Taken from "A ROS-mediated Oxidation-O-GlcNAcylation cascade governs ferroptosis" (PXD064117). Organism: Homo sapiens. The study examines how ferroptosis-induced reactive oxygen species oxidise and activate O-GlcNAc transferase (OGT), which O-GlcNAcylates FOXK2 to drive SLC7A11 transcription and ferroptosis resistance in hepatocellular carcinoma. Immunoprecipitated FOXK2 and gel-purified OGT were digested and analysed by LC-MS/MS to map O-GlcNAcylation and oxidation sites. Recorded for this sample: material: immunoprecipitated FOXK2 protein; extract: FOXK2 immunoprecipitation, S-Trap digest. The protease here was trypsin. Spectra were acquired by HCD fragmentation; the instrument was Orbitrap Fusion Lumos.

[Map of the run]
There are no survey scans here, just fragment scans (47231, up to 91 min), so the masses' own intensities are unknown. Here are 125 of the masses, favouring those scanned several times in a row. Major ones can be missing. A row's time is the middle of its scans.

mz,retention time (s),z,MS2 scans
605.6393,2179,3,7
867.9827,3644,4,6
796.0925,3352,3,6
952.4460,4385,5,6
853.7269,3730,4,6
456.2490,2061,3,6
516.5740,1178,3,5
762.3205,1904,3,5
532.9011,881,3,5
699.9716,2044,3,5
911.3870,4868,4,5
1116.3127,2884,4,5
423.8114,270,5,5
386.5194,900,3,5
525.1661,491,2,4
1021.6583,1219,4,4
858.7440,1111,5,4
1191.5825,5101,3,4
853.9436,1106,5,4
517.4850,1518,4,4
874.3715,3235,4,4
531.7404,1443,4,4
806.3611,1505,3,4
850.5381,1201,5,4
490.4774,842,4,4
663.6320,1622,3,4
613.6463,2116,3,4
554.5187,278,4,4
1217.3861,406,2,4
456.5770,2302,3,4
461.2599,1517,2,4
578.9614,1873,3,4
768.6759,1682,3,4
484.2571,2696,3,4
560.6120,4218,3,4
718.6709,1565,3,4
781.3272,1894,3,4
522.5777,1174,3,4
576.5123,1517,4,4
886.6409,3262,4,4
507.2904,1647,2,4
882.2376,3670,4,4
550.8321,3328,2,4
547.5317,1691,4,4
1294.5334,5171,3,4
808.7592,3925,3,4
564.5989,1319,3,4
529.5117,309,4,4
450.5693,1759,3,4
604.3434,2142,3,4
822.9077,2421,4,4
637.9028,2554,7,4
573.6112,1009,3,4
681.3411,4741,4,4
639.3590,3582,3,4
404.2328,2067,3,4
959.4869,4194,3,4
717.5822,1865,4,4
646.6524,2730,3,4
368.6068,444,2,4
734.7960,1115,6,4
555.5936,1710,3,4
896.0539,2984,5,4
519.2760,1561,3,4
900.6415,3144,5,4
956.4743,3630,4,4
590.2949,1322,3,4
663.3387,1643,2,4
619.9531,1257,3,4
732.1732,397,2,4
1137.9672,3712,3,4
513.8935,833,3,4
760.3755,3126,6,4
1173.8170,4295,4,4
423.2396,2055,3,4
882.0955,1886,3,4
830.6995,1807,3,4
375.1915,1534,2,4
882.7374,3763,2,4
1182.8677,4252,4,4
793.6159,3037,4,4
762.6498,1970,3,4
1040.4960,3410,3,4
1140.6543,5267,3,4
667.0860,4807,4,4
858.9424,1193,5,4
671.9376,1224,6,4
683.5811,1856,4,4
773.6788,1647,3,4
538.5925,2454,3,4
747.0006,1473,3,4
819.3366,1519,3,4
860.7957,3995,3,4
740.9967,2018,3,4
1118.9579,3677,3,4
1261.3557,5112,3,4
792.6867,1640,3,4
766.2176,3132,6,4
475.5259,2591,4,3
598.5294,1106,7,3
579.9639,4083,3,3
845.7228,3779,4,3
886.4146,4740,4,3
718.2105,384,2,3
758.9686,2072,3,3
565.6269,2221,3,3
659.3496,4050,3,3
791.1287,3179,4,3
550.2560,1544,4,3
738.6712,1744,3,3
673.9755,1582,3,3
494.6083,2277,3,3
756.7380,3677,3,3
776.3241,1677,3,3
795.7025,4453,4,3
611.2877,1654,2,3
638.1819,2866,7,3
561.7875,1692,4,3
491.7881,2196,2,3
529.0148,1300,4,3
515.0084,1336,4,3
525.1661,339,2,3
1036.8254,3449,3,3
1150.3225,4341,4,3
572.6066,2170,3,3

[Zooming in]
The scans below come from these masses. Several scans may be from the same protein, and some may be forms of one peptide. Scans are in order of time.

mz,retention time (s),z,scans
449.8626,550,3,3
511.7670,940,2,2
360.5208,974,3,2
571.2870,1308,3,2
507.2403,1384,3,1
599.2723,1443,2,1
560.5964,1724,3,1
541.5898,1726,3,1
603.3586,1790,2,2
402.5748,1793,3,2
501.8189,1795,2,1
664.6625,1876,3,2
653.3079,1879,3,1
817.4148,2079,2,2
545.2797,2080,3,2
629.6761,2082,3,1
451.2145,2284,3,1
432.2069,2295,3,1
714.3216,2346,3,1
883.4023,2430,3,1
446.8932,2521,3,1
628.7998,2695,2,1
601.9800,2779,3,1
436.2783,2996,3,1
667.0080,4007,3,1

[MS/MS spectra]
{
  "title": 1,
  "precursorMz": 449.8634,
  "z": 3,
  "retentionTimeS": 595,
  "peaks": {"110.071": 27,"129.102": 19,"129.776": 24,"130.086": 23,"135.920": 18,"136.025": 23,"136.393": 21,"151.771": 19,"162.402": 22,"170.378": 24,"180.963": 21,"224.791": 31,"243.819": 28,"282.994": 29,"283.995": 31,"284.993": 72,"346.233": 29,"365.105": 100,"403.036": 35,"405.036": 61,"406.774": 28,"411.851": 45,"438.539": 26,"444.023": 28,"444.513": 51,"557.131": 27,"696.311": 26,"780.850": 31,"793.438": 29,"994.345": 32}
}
Match: no reliable match

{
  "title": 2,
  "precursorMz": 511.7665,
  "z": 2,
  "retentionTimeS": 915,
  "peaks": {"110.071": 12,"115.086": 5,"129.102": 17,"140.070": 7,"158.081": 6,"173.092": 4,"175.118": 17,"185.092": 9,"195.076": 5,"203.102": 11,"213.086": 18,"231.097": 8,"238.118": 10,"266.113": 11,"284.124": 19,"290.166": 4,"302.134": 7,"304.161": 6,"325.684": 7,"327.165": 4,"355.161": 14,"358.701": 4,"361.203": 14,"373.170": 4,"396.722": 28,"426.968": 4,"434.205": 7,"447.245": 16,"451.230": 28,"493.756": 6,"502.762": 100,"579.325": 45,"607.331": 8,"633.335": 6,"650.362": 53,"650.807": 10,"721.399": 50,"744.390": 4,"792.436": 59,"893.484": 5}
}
Match: ETAAAKFER
Assignment confidence: 0.99
Could also be: none found
Fragment matches: prec-H2O++ = 502.762, y7+ = 792.436, y5+ = 650.362, y6+ = 721.399, y4+ = 579.325, y7++ = 396.722, y3+ = 451.230, b3-H2O+ = 284.124, b2-H2O+ = 213.086, y1+ = 175.118, y8++ = 447.245, b4-H2O+ = 355.161, y6++ = 361.203, a2+ = 203.102, b2+ = 231.097, y3-NH3+ = 434.205, b3+ = 302.134, y5++ = 325.684, y2+ = 304.161, y5-NH3+ = 633.335, y8+ = 893.484, b4+ = 373.170, y4++ = 290.166, int. TA = 173.092

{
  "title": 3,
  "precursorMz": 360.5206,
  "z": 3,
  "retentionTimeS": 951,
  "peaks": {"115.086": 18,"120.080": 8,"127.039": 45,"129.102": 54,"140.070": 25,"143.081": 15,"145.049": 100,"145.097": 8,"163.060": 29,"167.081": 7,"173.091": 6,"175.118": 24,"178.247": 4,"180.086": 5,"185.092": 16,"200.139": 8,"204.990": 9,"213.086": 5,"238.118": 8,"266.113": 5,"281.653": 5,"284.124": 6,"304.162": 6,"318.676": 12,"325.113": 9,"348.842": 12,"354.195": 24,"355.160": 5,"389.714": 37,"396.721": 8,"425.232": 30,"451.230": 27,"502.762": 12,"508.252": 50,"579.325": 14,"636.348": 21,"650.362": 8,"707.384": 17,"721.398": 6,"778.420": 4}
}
Match: ETAAAK(cam)FER
Assignment confidence: 0.45
Could also be: ETAAAKFE(cam)R (0.25)
Positional isomers that this scan does not fully resolve.
Fragment matches (top candidate): y6++ = 389.714, y7++ = 425.232, y3+ = 451.230, y1+ = 175.118, y5++ = 354.195, y4+ = 636.348, y5+ = 707.384, y4++ = 318.676, imm(F) = 120.080, b3-H2O+ = 284.124, y2+ = 304.162, b2-H2O+ = 213.086, b4-H2O+ = 355.160, y6+ = 778.420

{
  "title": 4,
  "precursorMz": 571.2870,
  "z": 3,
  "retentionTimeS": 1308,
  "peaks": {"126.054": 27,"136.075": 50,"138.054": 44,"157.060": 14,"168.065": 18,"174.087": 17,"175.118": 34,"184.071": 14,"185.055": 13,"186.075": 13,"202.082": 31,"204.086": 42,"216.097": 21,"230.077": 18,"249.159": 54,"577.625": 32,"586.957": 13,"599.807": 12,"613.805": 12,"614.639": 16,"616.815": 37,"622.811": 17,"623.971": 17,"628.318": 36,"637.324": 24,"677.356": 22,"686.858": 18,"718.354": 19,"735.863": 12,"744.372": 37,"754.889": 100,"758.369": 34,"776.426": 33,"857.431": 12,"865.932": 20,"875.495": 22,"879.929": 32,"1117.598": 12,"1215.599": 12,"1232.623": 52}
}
Match: YIDNQVVSTKGER with O-linked sugar of composition HexNAc1 (+203.079 Da) (unlocalised)
Assignment confidence: 0.90
Could also be: none found
Fragment matches: Y0++ = 754.889, a2+ = 249.159, y11+ = 1232.623, imm(Y) = 136.075, HexNAc fragment oxonium = 138.054, HexNAc oxonium = 204.086, y11++ = 616.815, y1+ = 175.118, y7+ = 776.426, int. DN-CO = 202.082, y8+ = 875.495, y6+ = 677.356, int. DN = 230.077, HexNAc-2H2O oxonium = 168.065, HexNAc-H2O oxonium = 186.075, y10+ = 1117.598, y11-NH3+ = 1215.599

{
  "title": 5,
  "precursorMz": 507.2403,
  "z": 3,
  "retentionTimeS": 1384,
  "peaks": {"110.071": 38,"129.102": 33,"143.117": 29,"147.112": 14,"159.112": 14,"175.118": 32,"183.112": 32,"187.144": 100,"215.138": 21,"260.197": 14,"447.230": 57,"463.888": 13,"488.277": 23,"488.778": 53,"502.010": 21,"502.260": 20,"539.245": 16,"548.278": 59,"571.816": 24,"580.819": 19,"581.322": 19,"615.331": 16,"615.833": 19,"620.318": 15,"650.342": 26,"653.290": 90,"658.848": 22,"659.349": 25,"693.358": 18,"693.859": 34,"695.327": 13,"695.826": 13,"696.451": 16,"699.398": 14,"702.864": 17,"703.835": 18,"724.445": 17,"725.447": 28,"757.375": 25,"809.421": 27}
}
Match: TIC(cam)DSSVSTH(cam)DLK
Assignment confidence: 0.20
Could also be: TIC(cam)DSSVSTHD(cam)LK (0.15)
Positional isomers that this scan does not fully resolve.
Fragment matches (top candidate): a2+ = 187.144, y11++ = 653.290, imm(H) = 110.071, y1-H2O+ = 129.102, y6+ = 757.375, b2+ = 215.138, y1+ = 147.112, y2+ = 260.197

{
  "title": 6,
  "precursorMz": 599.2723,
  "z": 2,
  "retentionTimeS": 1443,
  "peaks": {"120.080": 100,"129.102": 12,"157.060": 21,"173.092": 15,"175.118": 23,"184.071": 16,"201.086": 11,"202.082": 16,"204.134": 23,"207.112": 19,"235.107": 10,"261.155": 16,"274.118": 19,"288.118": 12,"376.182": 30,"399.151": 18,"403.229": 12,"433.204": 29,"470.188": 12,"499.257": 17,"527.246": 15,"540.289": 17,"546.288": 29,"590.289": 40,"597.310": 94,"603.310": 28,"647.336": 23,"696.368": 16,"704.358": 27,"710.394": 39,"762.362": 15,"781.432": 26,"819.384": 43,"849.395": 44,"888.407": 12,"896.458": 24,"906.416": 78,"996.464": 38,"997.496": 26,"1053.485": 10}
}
Match: GSFSDTGLGD(cam)GK
Assignment confidence: 0.70
Could also be: none found
Fragment matches: imm(F) = 120.080, y9+ = 906.416, y8+ = 819.384, y3+ = 376.182, y5+ = 546.288, y4+ = 433.204, y6+ = 603.310, y7+ = 704.358, y2+ = 204.134, int. SF-CO = 207.112, b3-H2O+ = 274.118, y10++ = 527.246, y9-H2O+ = 888.407, y1-H2O+ = 129.102, y10+ = 1053.485, int. SF = 235.107

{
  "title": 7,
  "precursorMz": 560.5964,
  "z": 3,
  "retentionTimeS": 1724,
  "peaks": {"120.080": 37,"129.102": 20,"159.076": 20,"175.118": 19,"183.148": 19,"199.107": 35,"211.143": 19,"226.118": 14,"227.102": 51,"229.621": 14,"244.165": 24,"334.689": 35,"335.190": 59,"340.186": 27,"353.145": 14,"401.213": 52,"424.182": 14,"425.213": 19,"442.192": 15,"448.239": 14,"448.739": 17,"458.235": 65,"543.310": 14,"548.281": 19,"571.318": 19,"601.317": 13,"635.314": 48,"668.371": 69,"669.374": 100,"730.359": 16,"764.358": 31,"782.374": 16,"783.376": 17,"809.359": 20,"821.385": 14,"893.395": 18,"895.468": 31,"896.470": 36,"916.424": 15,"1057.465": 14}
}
Match: none found

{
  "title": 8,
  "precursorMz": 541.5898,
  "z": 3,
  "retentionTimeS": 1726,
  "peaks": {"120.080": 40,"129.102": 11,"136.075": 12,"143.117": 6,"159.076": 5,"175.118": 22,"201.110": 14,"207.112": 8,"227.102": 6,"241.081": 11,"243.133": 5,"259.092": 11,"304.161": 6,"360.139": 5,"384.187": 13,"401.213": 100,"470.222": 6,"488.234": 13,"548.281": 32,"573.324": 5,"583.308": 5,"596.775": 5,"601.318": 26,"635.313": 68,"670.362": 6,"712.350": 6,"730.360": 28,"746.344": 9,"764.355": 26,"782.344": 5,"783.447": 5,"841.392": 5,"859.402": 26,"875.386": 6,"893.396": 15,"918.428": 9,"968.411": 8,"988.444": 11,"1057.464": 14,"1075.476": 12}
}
Match: KTEELEEESFPER
Assignment confidence: 0.99
Could also be: none found
Fragment matches: y3+ = 401.213, y5+ = 635.313, imm(F) = 120.080, y4+ = 548.281, b6+ = 730.360, b7+ = 859.402, y6+ = 764.355, b5+ = 601.318, y1+ = 175.118, y7+ = 893.396, b9-H2O+ = 1057.464, y3++ = 201.110, y3-NH3+ = 384.187, b4+ = 488.234, b9+ = 1075.476, b8+ = 988.444, int. EE-H2O = 241.081, int. EE = 259.092, y6-H2O+ = 746.344, b6-H2O+ = 712.350, y7-H2O+ = 875.386, y2+ = 304.161, int. PE = 227.102, b4-H2O+ = 470.222, b7-H2O+ = 841.392, b5-H2O+ = 583.308, a5+ = 573.324, int. TEE = 360.139, int. EL = 243.133

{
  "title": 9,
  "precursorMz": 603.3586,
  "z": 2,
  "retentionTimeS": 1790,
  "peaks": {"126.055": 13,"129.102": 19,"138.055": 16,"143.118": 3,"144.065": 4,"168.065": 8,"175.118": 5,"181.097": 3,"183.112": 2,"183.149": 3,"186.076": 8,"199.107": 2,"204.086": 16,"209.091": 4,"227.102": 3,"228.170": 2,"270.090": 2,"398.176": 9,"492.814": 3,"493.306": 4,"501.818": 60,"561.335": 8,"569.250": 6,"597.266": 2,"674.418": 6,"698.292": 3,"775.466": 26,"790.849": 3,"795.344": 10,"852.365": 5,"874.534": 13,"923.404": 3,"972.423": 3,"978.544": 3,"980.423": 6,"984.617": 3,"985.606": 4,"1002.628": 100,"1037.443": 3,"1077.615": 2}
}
Match: KVTLSVLSR with O-linked sugar of composition HexNAc1 (+203.079 Da) (unlocalised)
Assignment confidence: 0.90
Could also be: none found
Fragment matches: Y0+ = 1002.628, Y0++ = 501.818, y7+ = 775.466, HexNAc fragment oxonium = 138.055, HexNAc oxonium = 204.086, y8+ = 874.534, HexNAc-2H2O oxonium = 168.065, y5+ = 561.335, HexNAc-H2O oxonium = 186.076, y6+ = 674.418, y1+ = 175.118, HexNAc fragment oxonium = 144.065, b2+ = 228.170

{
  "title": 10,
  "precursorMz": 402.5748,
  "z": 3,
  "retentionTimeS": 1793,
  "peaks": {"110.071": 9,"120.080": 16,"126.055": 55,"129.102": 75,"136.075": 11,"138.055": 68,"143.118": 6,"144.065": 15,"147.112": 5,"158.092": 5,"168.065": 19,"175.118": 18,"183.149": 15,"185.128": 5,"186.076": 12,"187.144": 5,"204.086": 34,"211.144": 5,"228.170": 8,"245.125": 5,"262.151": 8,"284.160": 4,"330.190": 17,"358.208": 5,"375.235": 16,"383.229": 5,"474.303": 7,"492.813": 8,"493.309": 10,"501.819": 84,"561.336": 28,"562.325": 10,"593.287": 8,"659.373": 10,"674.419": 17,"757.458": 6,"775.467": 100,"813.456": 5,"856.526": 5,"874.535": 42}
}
Match: KVTLSVLSR with O-linked sugar of composition HexNAc1 (+203.079 Da); the site is not settled
Assignment confidence: 0.90
Could also be: none found
Fragment matches: y7+ = 775.467, Y0++ = 501.819, HexNAc fragment oxonium = 138.055, y8+ = 874.535, HexNAc oxonium = 204.086, y5+ = 561.336, HexNAc-2H2O oxonium = 168.065, y1+ = 175.118, y6+ = 674.419, y3+ = 375.235, HexNAc fragment oxonium = 144.065, HexNAc-H2O oxonium = 186.076, y2+ = 262.151, b2+ = 228.170, y4+ = 474.303, y7-H2O+ = 757.458, y1-NH3+ = 158.092, y2-NH3+ = 245.125, b2-NH3+ = 211.144, y3-NH3+ = 358.208, y8-H2O+ = 856.526

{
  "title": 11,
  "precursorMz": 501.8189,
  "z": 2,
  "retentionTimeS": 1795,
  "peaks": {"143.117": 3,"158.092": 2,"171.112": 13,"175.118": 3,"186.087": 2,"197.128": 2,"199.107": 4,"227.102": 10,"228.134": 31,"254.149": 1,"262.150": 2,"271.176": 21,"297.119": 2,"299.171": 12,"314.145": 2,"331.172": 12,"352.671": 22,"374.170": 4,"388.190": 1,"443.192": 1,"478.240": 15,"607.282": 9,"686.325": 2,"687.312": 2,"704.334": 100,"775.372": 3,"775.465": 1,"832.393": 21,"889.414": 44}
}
Match: KVTLSVLSR
Assignment confidence: 0.90
Could also be: none found
Fragment matches: y1+ = 175.118, y1-NH3+ = 158.092, y2+ = 262.150, y7+ = 775.465

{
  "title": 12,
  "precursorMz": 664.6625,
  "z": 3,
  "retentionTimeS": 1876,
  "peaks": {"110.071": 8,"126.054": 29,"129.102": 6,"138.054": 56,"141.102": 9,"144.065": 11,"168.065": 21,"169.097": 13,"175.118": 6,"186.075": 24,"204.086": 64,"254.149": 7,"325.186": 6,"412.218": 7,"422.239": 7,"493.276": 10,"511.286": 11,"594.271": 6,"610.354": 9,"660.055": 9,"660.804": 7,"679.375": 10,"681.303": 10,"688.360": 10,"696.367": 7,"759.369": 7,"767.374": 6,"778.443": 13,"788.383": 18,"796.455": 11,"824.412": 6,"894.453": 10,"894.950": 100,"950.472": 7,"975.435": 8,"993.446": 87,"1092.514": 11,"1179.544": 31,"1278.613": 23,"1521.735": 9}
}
Match: APVGSVVSVPSQSSASSDK plus O-linked sugar of composition HexNAc1 (+203.079 Da), site not determined
Assignment confidence: 0.90
Could also be: none found
Fragment matches: Y0++ = 894.950, y10+ = 993.446, HexNAc oxonium = 204.086, HexNAc fragment oxonium = 138.054, y12+ = 1179.544, HexNAc-H2O oxonium = 186.075, y13+ = 1278.613, HexNAc-2H2O oxonium = 168.065, b2+ = 169.097, b9-H2O+ = 778.443, HexNAc fragment oxonium = 144.065, b6+ = 511.286, y11+ = 1092.514, b9+ = 796.455, b6-H2O+ = 493.276, y7+ = 681.303, b8-H2O+ = 679.375, b7+ = 610.354, y16+ = 1521.735, a2+ = 141.102, y10-H2O+ = 975.435, b5+ = 412.218, int. PVG = 254.149, y1-H2O+ = 129.102, y6+ = 594.271, b4+ = 325.186

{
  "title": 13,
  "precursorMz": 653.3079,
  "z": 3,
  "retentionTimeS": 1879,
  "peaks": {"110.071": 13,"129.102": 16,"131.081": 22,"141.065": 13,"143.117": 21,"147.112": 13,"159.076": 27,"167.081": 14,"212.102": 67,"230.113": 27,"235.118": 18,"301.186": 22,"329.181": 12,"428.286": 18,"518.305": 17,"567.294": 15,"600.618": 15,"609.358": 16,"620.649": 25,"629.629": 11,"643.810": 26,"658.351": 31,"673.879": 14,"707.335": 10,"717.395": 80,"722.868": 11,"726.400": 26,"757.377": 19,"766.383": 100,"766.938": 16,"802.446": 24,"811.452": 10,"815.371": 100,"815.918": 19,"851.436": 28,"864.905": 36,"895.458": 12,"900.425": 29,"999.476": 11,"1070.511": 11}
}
Match: ASAVSELS(ph)PRERS(ph)PALK
Assignment confidence: 0.75
Could also be: none found
Fragment matches: y13-H3PO4++ = 766.383, y13++ = 815.371, b3-H2O+ = 212.102, y14++ = 864.905, y15++ = 900.425, y15-H3PO4++ = 851.436, b3+ = 230.113, b2+ = 159.076, prec-H3PO4+++ = 620.649, a2+ = 131.081, a4+ = 301.186, y14-H3PO4++ = 815.918, y4+ = 428.286, y9-H3PO4++ = 518.305, y1-H2O+ = 129.102, y9++ = 567.294, y15+++ = 600.618, y1+ = 147.112, b2-H2O+ = 141.065, b4+ = 329.181, y12-H3PO4++ = 722.868, y16+++ = 629.629, y11++ = 707.335

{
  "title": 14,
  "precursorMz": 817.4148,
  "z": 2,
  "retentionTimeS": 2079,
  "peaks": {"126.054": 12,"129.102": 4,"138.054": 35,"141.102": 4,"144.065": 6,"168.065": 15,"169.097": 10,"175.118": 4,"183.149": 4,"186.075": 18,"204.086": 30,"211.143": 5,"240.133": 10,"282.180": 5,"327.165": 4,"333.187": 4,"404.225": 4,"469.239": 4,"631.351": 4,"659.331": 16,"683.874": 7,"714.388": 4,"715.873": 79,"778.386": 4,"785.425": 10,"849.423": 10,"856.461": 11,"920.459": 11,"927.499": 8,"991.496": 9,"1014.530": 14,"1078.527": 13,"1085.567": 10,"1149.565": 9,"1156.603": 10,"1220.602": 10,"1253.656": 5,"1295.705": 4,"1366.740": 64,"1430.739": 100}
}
Match: IPAASAAAM(ox)NLASAR + O-linked sugar of composition HexNAc1 (+203.079 Da) (site open)
Assignment confidence: 0.90
Could also be: none found
Fragment matches: Y0+ = 1430.739, Y0++ = 715.873, HexNAc fragment oxonium = 138.054, HexNAc oxonium = 204.086, HexNAc-H2O oxonium = 186.075, y14++ = 659.331, HexNAc-2H2O oxonium = 168.065, y11-CH4SO+ = 1014.530, y11+ = 1078.527, y9+ = 920.459, y9-CH4SO+ = 856.461, int. PA = 169.097, y13+ = 1220.602, y12-CH4SO+ = 1085.567, int. PAA = 240.133, y8+ = 849.423, y8-CH4SO+ = 785.425, y13-CH4SO+ = 1156.603, y10+ = 991.496, y12+ = 1149.565, y10-CH4SO+ = 927.499, HexNAc fragment oxonium = 144.065, b2+ = 211.143, b3+ = 282.180, y14-CH4SO+ = 1253.656, y4+ = 404.225, y7-CH4SO+ = 714.388, a2+ = 183.149, int. PAASAA = 469.239, int. PAAS = 327.165, y6+ = 631.351, y1+ = 175.118, int. PA-CO = 141.102, y3+ = 333.187, y7+ = 778.386

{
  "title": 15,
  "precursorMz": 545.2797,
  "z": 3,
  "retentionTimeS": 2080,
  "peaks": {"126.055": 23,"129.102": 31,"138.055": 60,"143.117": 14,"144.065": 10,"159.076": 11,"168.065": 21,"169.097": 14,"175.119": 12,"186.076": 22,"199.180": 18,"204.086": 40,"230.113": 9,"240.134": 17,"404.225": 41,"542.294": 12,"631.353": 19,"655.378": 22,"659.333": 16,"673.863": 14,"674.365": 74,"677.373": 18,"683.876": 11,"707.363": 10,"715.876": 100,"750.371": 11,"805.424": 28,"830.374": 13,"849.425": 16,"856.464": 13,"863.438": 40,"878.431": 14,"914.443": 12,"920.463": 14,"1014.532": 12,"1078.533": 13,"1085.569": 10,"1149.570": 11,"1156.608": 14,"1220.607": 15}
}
Match: IPAASAAAM(ox)NLASAR + O-linked sugar of composition HexNAc1 (+203.079 Da) (site open)
Assignment confidence: 0.90
Could also be: none found
Fragment matches: Y0++ = 715.876, HexNAc fragment oxonium = 138.055, y4+ = 404.225, HexNAc oxonium = 204.086, HexNAc-H2O oxonium = 186.076, HexNAc-2H2O oxonium = 168.065, y6+ = 631.353, int. PAA = 240.134, y14++ = 659.333, y8+ = 849.425, y13+ = 1220.607, y13-CH4SO+ = 1156.608, y9+ = 920.463, int. PA = 169.097, y11+ = 1078.533, y9-CH4SO+ = 856.464, y11-CH4SO+ = 1014.532, y1+ = 175.119, b10+ = 914.443, y12+ = 1149.570, int. AS = 159.076, y12-CH4SO+ = 1085.569, HexNAc fragment oxonium = 144.065, int. AAS = 230.113

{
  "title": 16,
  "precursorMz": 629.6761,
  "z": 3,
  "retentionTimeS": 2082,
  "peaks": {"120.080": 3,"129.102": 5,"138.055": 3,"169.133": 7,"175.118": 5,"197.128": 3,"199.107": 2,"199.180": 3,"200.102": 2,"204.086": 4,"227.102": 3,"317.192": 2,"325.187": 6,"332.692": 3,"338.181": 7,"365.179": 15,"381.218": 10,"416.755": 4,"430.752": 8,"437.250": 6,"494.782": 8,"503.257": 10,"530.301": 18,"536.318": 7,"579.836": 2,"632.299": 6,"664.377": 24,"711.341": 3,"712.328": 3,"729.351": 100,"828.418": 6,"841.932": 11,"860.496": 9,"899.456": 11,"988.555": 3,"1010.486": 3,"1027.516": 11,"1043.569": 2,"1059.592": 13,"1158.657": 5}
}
Match: TVHVVQPVQAVPEGEAAR
Assignment confidence: 0.99
Could also be: none found
Fragment matches: y7+ = 729.351, b6+ = 664.377, b10++ = 530.301, y7++ = 365.179, b10+ = 1059.592, y9+ = 899.456, y10+ = 1027.516, b7++ = 381.218, y5+ = 503.257, b8+ = 860.496, b8++ = 430.752, b9++ = 494.782, int. PV-CO = 169.133, b5+ = 536.318, b3+ = 338.181, y8+ = 828.418, b4+ = 437.250, y6+ = 632.299, int. VQP = 325.187, y1+ = 175.118, b11+ = 1158.657, y7-NH3+ = 712.328, int. PE = 227.102, b9+ = 988.555, b6++ = 332.692, y7-H2O+ = 711.341, int. PV = 197.128, y10-NH3+ = 1010.486, y3+ = 317.192, int. QA = 200.102, int. PE-CO = 199.107, b11++ = 579.836

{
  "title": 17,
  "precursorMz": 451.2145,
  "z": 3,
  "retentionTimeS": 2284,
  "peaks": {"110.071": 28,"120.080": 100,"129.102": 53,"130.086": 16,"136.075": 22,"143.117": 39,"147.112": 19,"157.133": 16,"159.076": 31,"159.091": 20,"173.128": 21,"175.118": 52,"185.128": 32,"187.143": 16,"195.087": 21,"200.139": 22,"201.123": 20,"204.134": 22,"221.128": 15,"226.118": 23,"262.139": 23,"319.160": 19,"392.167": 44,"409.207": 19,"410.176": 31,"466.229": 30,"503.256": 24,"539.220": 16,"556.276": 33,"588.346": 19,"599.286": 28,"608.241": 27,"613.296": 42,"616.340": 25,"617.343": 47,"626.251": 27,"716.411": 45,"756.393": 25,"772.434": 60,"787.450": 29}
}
Match: HGGGTESLFFD(cam)K
Assignment confidence: 0.70
Could also be: none found
Fragment matches: imm(F) = 120.080, y1-H2O+ = 129.102, b5-H2O+ = 392.167, y4+ = 613.296, b5+ = 410.176, y3+ = 466.229, imm(H) = 110.071, b7-H2O+ = 608.241, b7+ = 626.251, b2+ = 195.087, y2+ = 319.160, y1+ = 147.112, b6+ = 539.220, y1-NH3+ = 130.086

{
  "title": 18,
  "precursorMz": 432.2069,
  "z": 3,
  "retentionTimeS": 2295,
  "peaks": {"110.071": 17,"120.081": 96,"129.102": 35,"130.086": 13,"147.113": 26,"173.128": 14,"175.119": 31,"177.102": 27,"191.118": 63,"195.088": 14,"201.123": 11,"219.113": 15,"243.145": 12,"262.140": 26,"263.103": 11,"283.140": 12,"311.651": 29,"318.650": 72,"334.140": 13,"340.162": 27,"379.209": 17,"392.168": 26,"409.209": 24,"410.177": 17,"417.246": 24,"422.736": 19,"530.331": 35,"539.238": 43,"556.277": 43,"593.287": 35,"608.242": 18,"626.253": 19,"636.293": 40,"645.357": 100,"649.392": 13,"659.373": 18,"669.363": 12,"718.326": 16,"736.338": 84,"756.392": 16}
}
Match: HGGGTESLFFDK
Assignment confidence: 0.99
Could also be: none found
Fragment matches: imm(F) = 120.081, y4+ = 556.277, y1-H2O+ = 129.102, b5-H2O+ = 392.168, y2+ = 262.140, y1+ = 147.113, y3+ = 409.209, b7+ = 626.253, b7-H2O+ = 608.242, b5+ = 410.177, imm(H) = 110.071, y6+ = 756.392, b2+ = 195.088, y1-NH3+ = 130.086, y5+ = 669.363

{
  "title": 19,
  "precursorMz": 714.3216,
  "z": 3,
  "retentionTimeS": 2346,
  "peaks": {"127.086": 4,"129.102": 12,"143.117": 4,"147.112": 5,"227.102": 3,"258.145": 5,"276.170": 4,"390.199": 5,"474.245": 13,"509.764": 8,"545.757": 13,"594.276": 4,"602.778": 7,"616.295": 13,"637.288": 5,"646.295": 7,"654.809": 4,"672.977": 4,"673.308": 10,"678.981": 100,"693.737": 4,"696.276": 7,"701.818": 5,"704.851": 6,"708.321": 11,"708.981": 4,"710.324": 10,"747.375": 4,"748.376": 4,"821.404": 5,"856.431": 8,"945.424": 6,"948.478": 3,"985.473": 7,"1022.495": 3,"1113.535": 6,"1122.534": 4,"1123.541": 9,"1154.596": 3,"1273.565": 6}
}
Match: YLS(ph)LRGPC(cam)QESFYNLGR isolated at M+1
Assignment confidence: 0.45
Could also be: MGQPQGKSGNAGEARSQT(ph)EK (0.15); Y(ph)LSLRGPC(cam)QESFYNLGR isolated at M+1 (0.05)
Fragment matches (top candidate): prec-NH3+++ = 708.321, y7+ = 856.431, y8+ = 985.473, y9+ = 1113.535, y10+ = 1273.565, y10++ = 637.288

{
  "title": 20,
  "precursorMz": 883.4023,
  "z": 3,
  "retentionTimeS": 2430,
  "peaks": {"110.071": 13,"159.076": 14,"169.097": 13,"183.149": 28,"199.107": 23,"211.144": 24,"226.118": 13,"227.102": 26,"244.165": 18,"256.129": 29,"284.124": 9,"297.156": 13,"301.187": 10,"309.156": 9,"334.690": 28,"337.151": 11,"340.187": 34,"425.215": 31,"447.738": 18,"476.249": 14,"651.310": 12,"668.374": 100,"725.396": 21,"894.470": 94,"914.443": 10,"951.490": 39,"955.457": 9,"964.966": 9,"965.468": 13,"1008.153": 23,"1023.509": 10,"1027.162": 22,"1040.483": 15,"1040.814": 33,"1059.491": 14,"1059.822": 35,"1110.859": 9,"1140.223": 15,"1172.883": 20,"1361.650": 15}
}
Match: unassigned

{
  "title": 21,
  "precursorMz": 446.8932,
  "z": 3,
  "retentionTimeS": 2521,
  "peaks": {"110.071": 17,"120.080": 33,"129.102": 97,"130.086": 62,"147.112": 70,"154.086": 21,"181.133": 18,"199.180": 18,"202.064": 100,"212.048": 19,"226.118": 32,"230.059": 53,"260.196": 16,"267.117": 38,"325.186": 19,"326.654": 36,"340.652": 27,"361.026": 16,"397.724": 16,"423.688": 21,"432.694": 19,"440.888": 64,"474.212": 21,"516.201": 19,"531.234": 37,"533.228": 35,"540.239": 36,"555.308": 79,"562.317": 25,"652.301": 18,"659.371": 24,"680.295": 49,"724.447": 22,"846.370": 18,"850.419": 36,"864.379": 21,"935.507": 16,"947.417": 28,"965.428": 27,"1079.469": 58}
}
Match: RSYE(cam)SVEGNIK
Assignment confidence: 0.30
Could also be: none found
Fragment matches: y1-H2O+ = 129.102, y1+ = 147.112, prec-H2O+++ = 440.888, y1-NH3+ = 130.086, b9+ = 1079.469, b5+ = 680.295, b9-H2O++ = 531.234, b9++ = 540.239, b8-H2O+ = 947.417, b5++ = 340.652, b8+ = 965.428, y6+ = 659.371, b8-H2O++ = 474.212, a5+ = 652.301, y2+ = 260.196

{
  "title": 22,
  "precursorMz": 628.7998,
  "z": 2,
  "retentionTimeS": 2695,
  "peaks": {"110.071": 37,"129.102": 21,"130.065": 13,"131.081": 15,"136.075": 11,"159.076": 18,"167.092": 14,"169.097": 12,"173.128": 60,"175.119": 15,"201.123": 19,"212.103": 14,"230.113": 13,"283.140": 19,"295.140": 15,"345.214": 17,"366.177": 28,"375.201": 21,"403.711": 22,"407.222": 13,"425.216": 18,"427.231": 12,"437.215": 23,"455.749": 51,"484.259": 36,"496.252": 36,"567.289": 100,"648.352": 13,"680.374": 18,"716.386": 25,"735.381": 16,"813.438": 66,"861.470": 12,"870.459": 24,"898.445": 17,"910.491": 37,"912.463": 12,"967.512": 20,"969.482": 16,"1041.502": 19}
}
Match: SAEAYE(cam)NFLR
Assignment confidence: 0.35
Could also be: none found
Fragment matches: b2+ = 159.076, y6+ = 898.445, y5+ = 735.381, y7+ = 969.482, y1+ = 175.119, a2+ = 131.081, imm(Y) = 136.075

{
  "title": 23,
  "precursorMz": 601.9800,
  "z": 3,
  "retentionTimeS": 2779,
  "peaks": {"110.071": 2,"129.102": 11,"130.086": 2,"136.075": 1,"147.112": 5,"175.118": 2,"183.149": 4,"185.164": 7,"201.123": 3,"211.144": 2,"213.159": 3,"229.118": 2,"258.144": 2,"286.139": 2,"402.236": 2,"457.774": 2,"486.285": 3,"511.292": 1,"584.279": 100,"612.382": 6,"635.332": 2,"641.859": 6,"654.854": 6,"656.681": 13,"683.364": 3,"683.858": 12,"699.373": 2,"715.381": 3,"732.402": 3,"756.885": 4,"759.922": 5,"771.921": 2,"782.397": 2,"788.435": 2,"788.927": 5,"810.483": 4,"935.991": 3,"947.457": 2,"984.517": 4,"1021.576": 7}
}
Match: YKDDPVDLRLD(cam)IER
Assignment confidence: 0.15
Could also be: YKDDPVD(cam)LRLDIER (0.10); YKDDPVDLRLDIE(cam)R (0.10)
Positional isomers that this scan does not fully resolve.
Fragment matches (top candidate): y10++ = 641.859, y12++ = 756.885, y7++ = 486.285, y11++ = 699.373, y1+ = 175.118, imm(Y) = 136.075

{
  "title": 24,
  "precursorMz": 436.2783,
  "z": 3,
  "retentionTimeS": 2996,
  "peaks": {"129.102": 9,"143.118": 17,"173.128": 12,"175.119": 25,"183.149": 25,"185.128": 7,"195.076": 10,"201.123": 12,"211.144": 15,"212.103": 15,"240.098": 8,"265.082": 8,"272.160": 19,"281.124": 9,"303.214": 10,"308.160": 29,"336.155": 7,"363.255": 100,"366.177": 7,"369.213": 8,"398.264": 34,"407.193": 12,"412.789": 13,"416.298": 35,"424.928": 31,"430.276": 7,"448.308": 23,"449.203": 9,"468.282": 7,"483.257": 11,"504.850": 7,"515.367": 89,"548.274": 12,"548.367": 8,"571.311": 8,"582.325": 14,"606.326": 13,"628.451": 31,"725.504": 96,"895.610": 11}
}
Match: NPSIAVPIVLKR
Assignment confidence: 0.99
Could also be: none found
Fragment matches: y6++ = 363.255, y6+ = 725.504, y4+ = 515.367, y3+ = 416.298, y11+++ = 398.264, y5+ = 628.451, y1+ = 175.119, int. PI-CO = 183.149, y8++ = 448.308, int. SIA = 272.160, b2+ = 212.103, int. PI = 211.144, b6+ = 582.325, y7++ = 412.789, int. SI-CO = 173.128, int. SI = 201.123, y8+ = 895.610, b5+ = 483.257, b2-NH3+ = 195.076, y2+ = 303.214, b3-H2O+ = 281.124, y10++ = 548.367, int. PSIA = 369.213, int. PSIAV = 468.282, prec-H2O+++ = 430.276, int. IA = 185.128, y9++ = 504.850

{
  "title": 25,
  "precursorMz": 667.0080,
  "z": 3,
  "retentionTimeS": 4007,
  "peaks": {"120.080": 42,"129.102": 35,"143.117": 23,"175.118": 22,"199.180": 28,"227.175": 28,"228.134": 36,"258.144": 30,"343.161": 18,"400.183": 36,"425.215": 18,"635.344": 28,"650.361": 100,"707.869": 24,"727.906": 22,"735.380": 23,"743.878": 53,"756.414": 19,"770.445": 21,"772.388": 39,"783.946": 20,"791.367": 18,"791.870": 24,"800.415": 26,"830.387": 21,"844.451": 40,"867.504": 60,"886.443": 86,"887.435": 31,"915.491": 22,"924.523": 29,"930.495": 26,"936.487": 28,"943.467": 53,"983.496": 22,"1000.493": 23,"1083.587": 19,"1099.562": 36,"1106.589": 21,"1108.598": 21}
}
Match: LND(cam)LEDALQQAKEDLAR
Assignment confidence: 0.15
Could also be: LNDLED(cam)ALQQAKEDLAR (0.15)
Positional isomers that this scan does not fully resolve.
Fragment matches (top candidate): y15++ = 886.443, y16++ = 943.467, y13++ = 743.878, b3+ = 400.183, b2+ = 228.134, y8+ = 930.495, y14++ = 800.415, y1+ = 175.118

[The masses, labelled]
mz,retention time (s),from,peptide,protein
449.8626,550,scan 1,not assigned,-
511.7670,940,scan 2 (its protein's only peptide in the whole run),ETAAAKFER,"RNASE1 of Bos taurus, a contaminant (rests on one peptide)"
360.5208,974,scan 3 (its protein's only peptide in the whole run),ETAAAK(cam)FER (only a guess),"RNASE1 of Bos taurus, a contaminant, if the peptide is right (rests on one peptide)"
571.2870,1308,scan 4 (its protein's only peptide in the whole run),"YIDNQVVSTKGER and O-linked sugar of composition HexNAc1 (+203.079 Da), position not fixed by the fragments",CUEDC2 (rests on one peptide)
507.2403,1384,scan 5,TIC(cam)DSSVSTH(cam)DLK (only a guess),"JAK1, if the peptide is right"
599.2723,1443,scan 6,GSFSDTGLGD(cam)GK (uncertain),"THRAP3, if the peptide is right"
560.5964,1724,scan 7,not assigned,-
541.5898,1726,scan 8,KTEELEEESFPER,THRAP3
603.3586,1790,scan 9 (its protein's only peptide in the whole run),KVTLSVLSR + O-linked sugar of composition HexNAc1 (+203.079 Da) (site open),PIR (rests on one peptide)
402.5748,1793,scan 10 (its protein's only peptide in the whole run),KVTLSVLSR + O-linked sugar of composition HexNAc1 (+203.079 Da) (site open),PIR (rests on one peptide)
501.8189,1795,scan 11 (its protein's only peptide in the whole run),KVTLSVLSR,PIR (rests on one peptide)
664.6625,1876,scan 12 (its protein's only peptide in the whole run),APVGSVVSVPSQSSASSDK with O-linked sugar of composition HexNAc1 (+203.079 Da) (unlocalised),AGFG1 (rests on one peptide)
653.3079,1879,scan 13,ASAVSELS(ph)PRERS(ph)PALK (uncertain),"THRAP3, if the peptide is right"
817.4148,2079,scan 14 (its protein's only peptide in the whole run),"IPAASAAAM(ox)NLASAR and O-linked sugar of composition HexNAc1 (+203.079 Da), position not fixed by the fragments",SRRM2 (rests on one peptide)
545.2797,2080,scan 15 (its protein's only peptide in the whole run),"IPAASAAAM(ox)NLASAR and O-linked sugar of composition HexNAc1 (+203.079 Da), position not fixed by the fragments",SRRM2 (rests on one peptide)
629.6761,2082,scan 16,TVHVVQPVQAVPEGEAAR,ELF1
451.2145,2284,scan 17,HGGGTESLFFD(cam)K (uncertain),"SIN3A, if the peptide is right"
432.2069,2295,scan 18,HGGGTESLFFDK,SIN3A
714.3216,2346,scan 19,YLS(ph)LRGPC(cam)QESFYNLGR isolated at M+1 (only a guess),"GTF3C3, if the peptide is right"
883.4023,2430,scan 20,not assigned,-
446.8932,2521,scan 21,RSYE(cam)SVEGNIK (only a guess),"NCOR1, if the peptide is right"
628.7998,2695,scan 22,SAEAYE(cam)NFLR (only a guess),"SIN3A, if the peptide is right"
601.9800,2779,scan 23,YKDDPVDLRLD(cam)IER (only a guess),"THRAP3, if the peptide is right"
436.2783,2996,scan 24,NPSIAVPIVLKR,SIN3A
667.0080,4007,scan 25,LND(cam)LEDALQQAKEDLAR (only a guess),"KRT1 (or a close relative), a contaminant, if the peptide is right"

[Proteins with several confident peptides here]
- Scans 18 and 24: 2 peptides of Paired amphipathic helix protein Sin3a (SIN3A, Q96ST3). These scans cover residues 458-469 and 687-698 of its 1273 residues. Scans 17 and 22 may belong here too.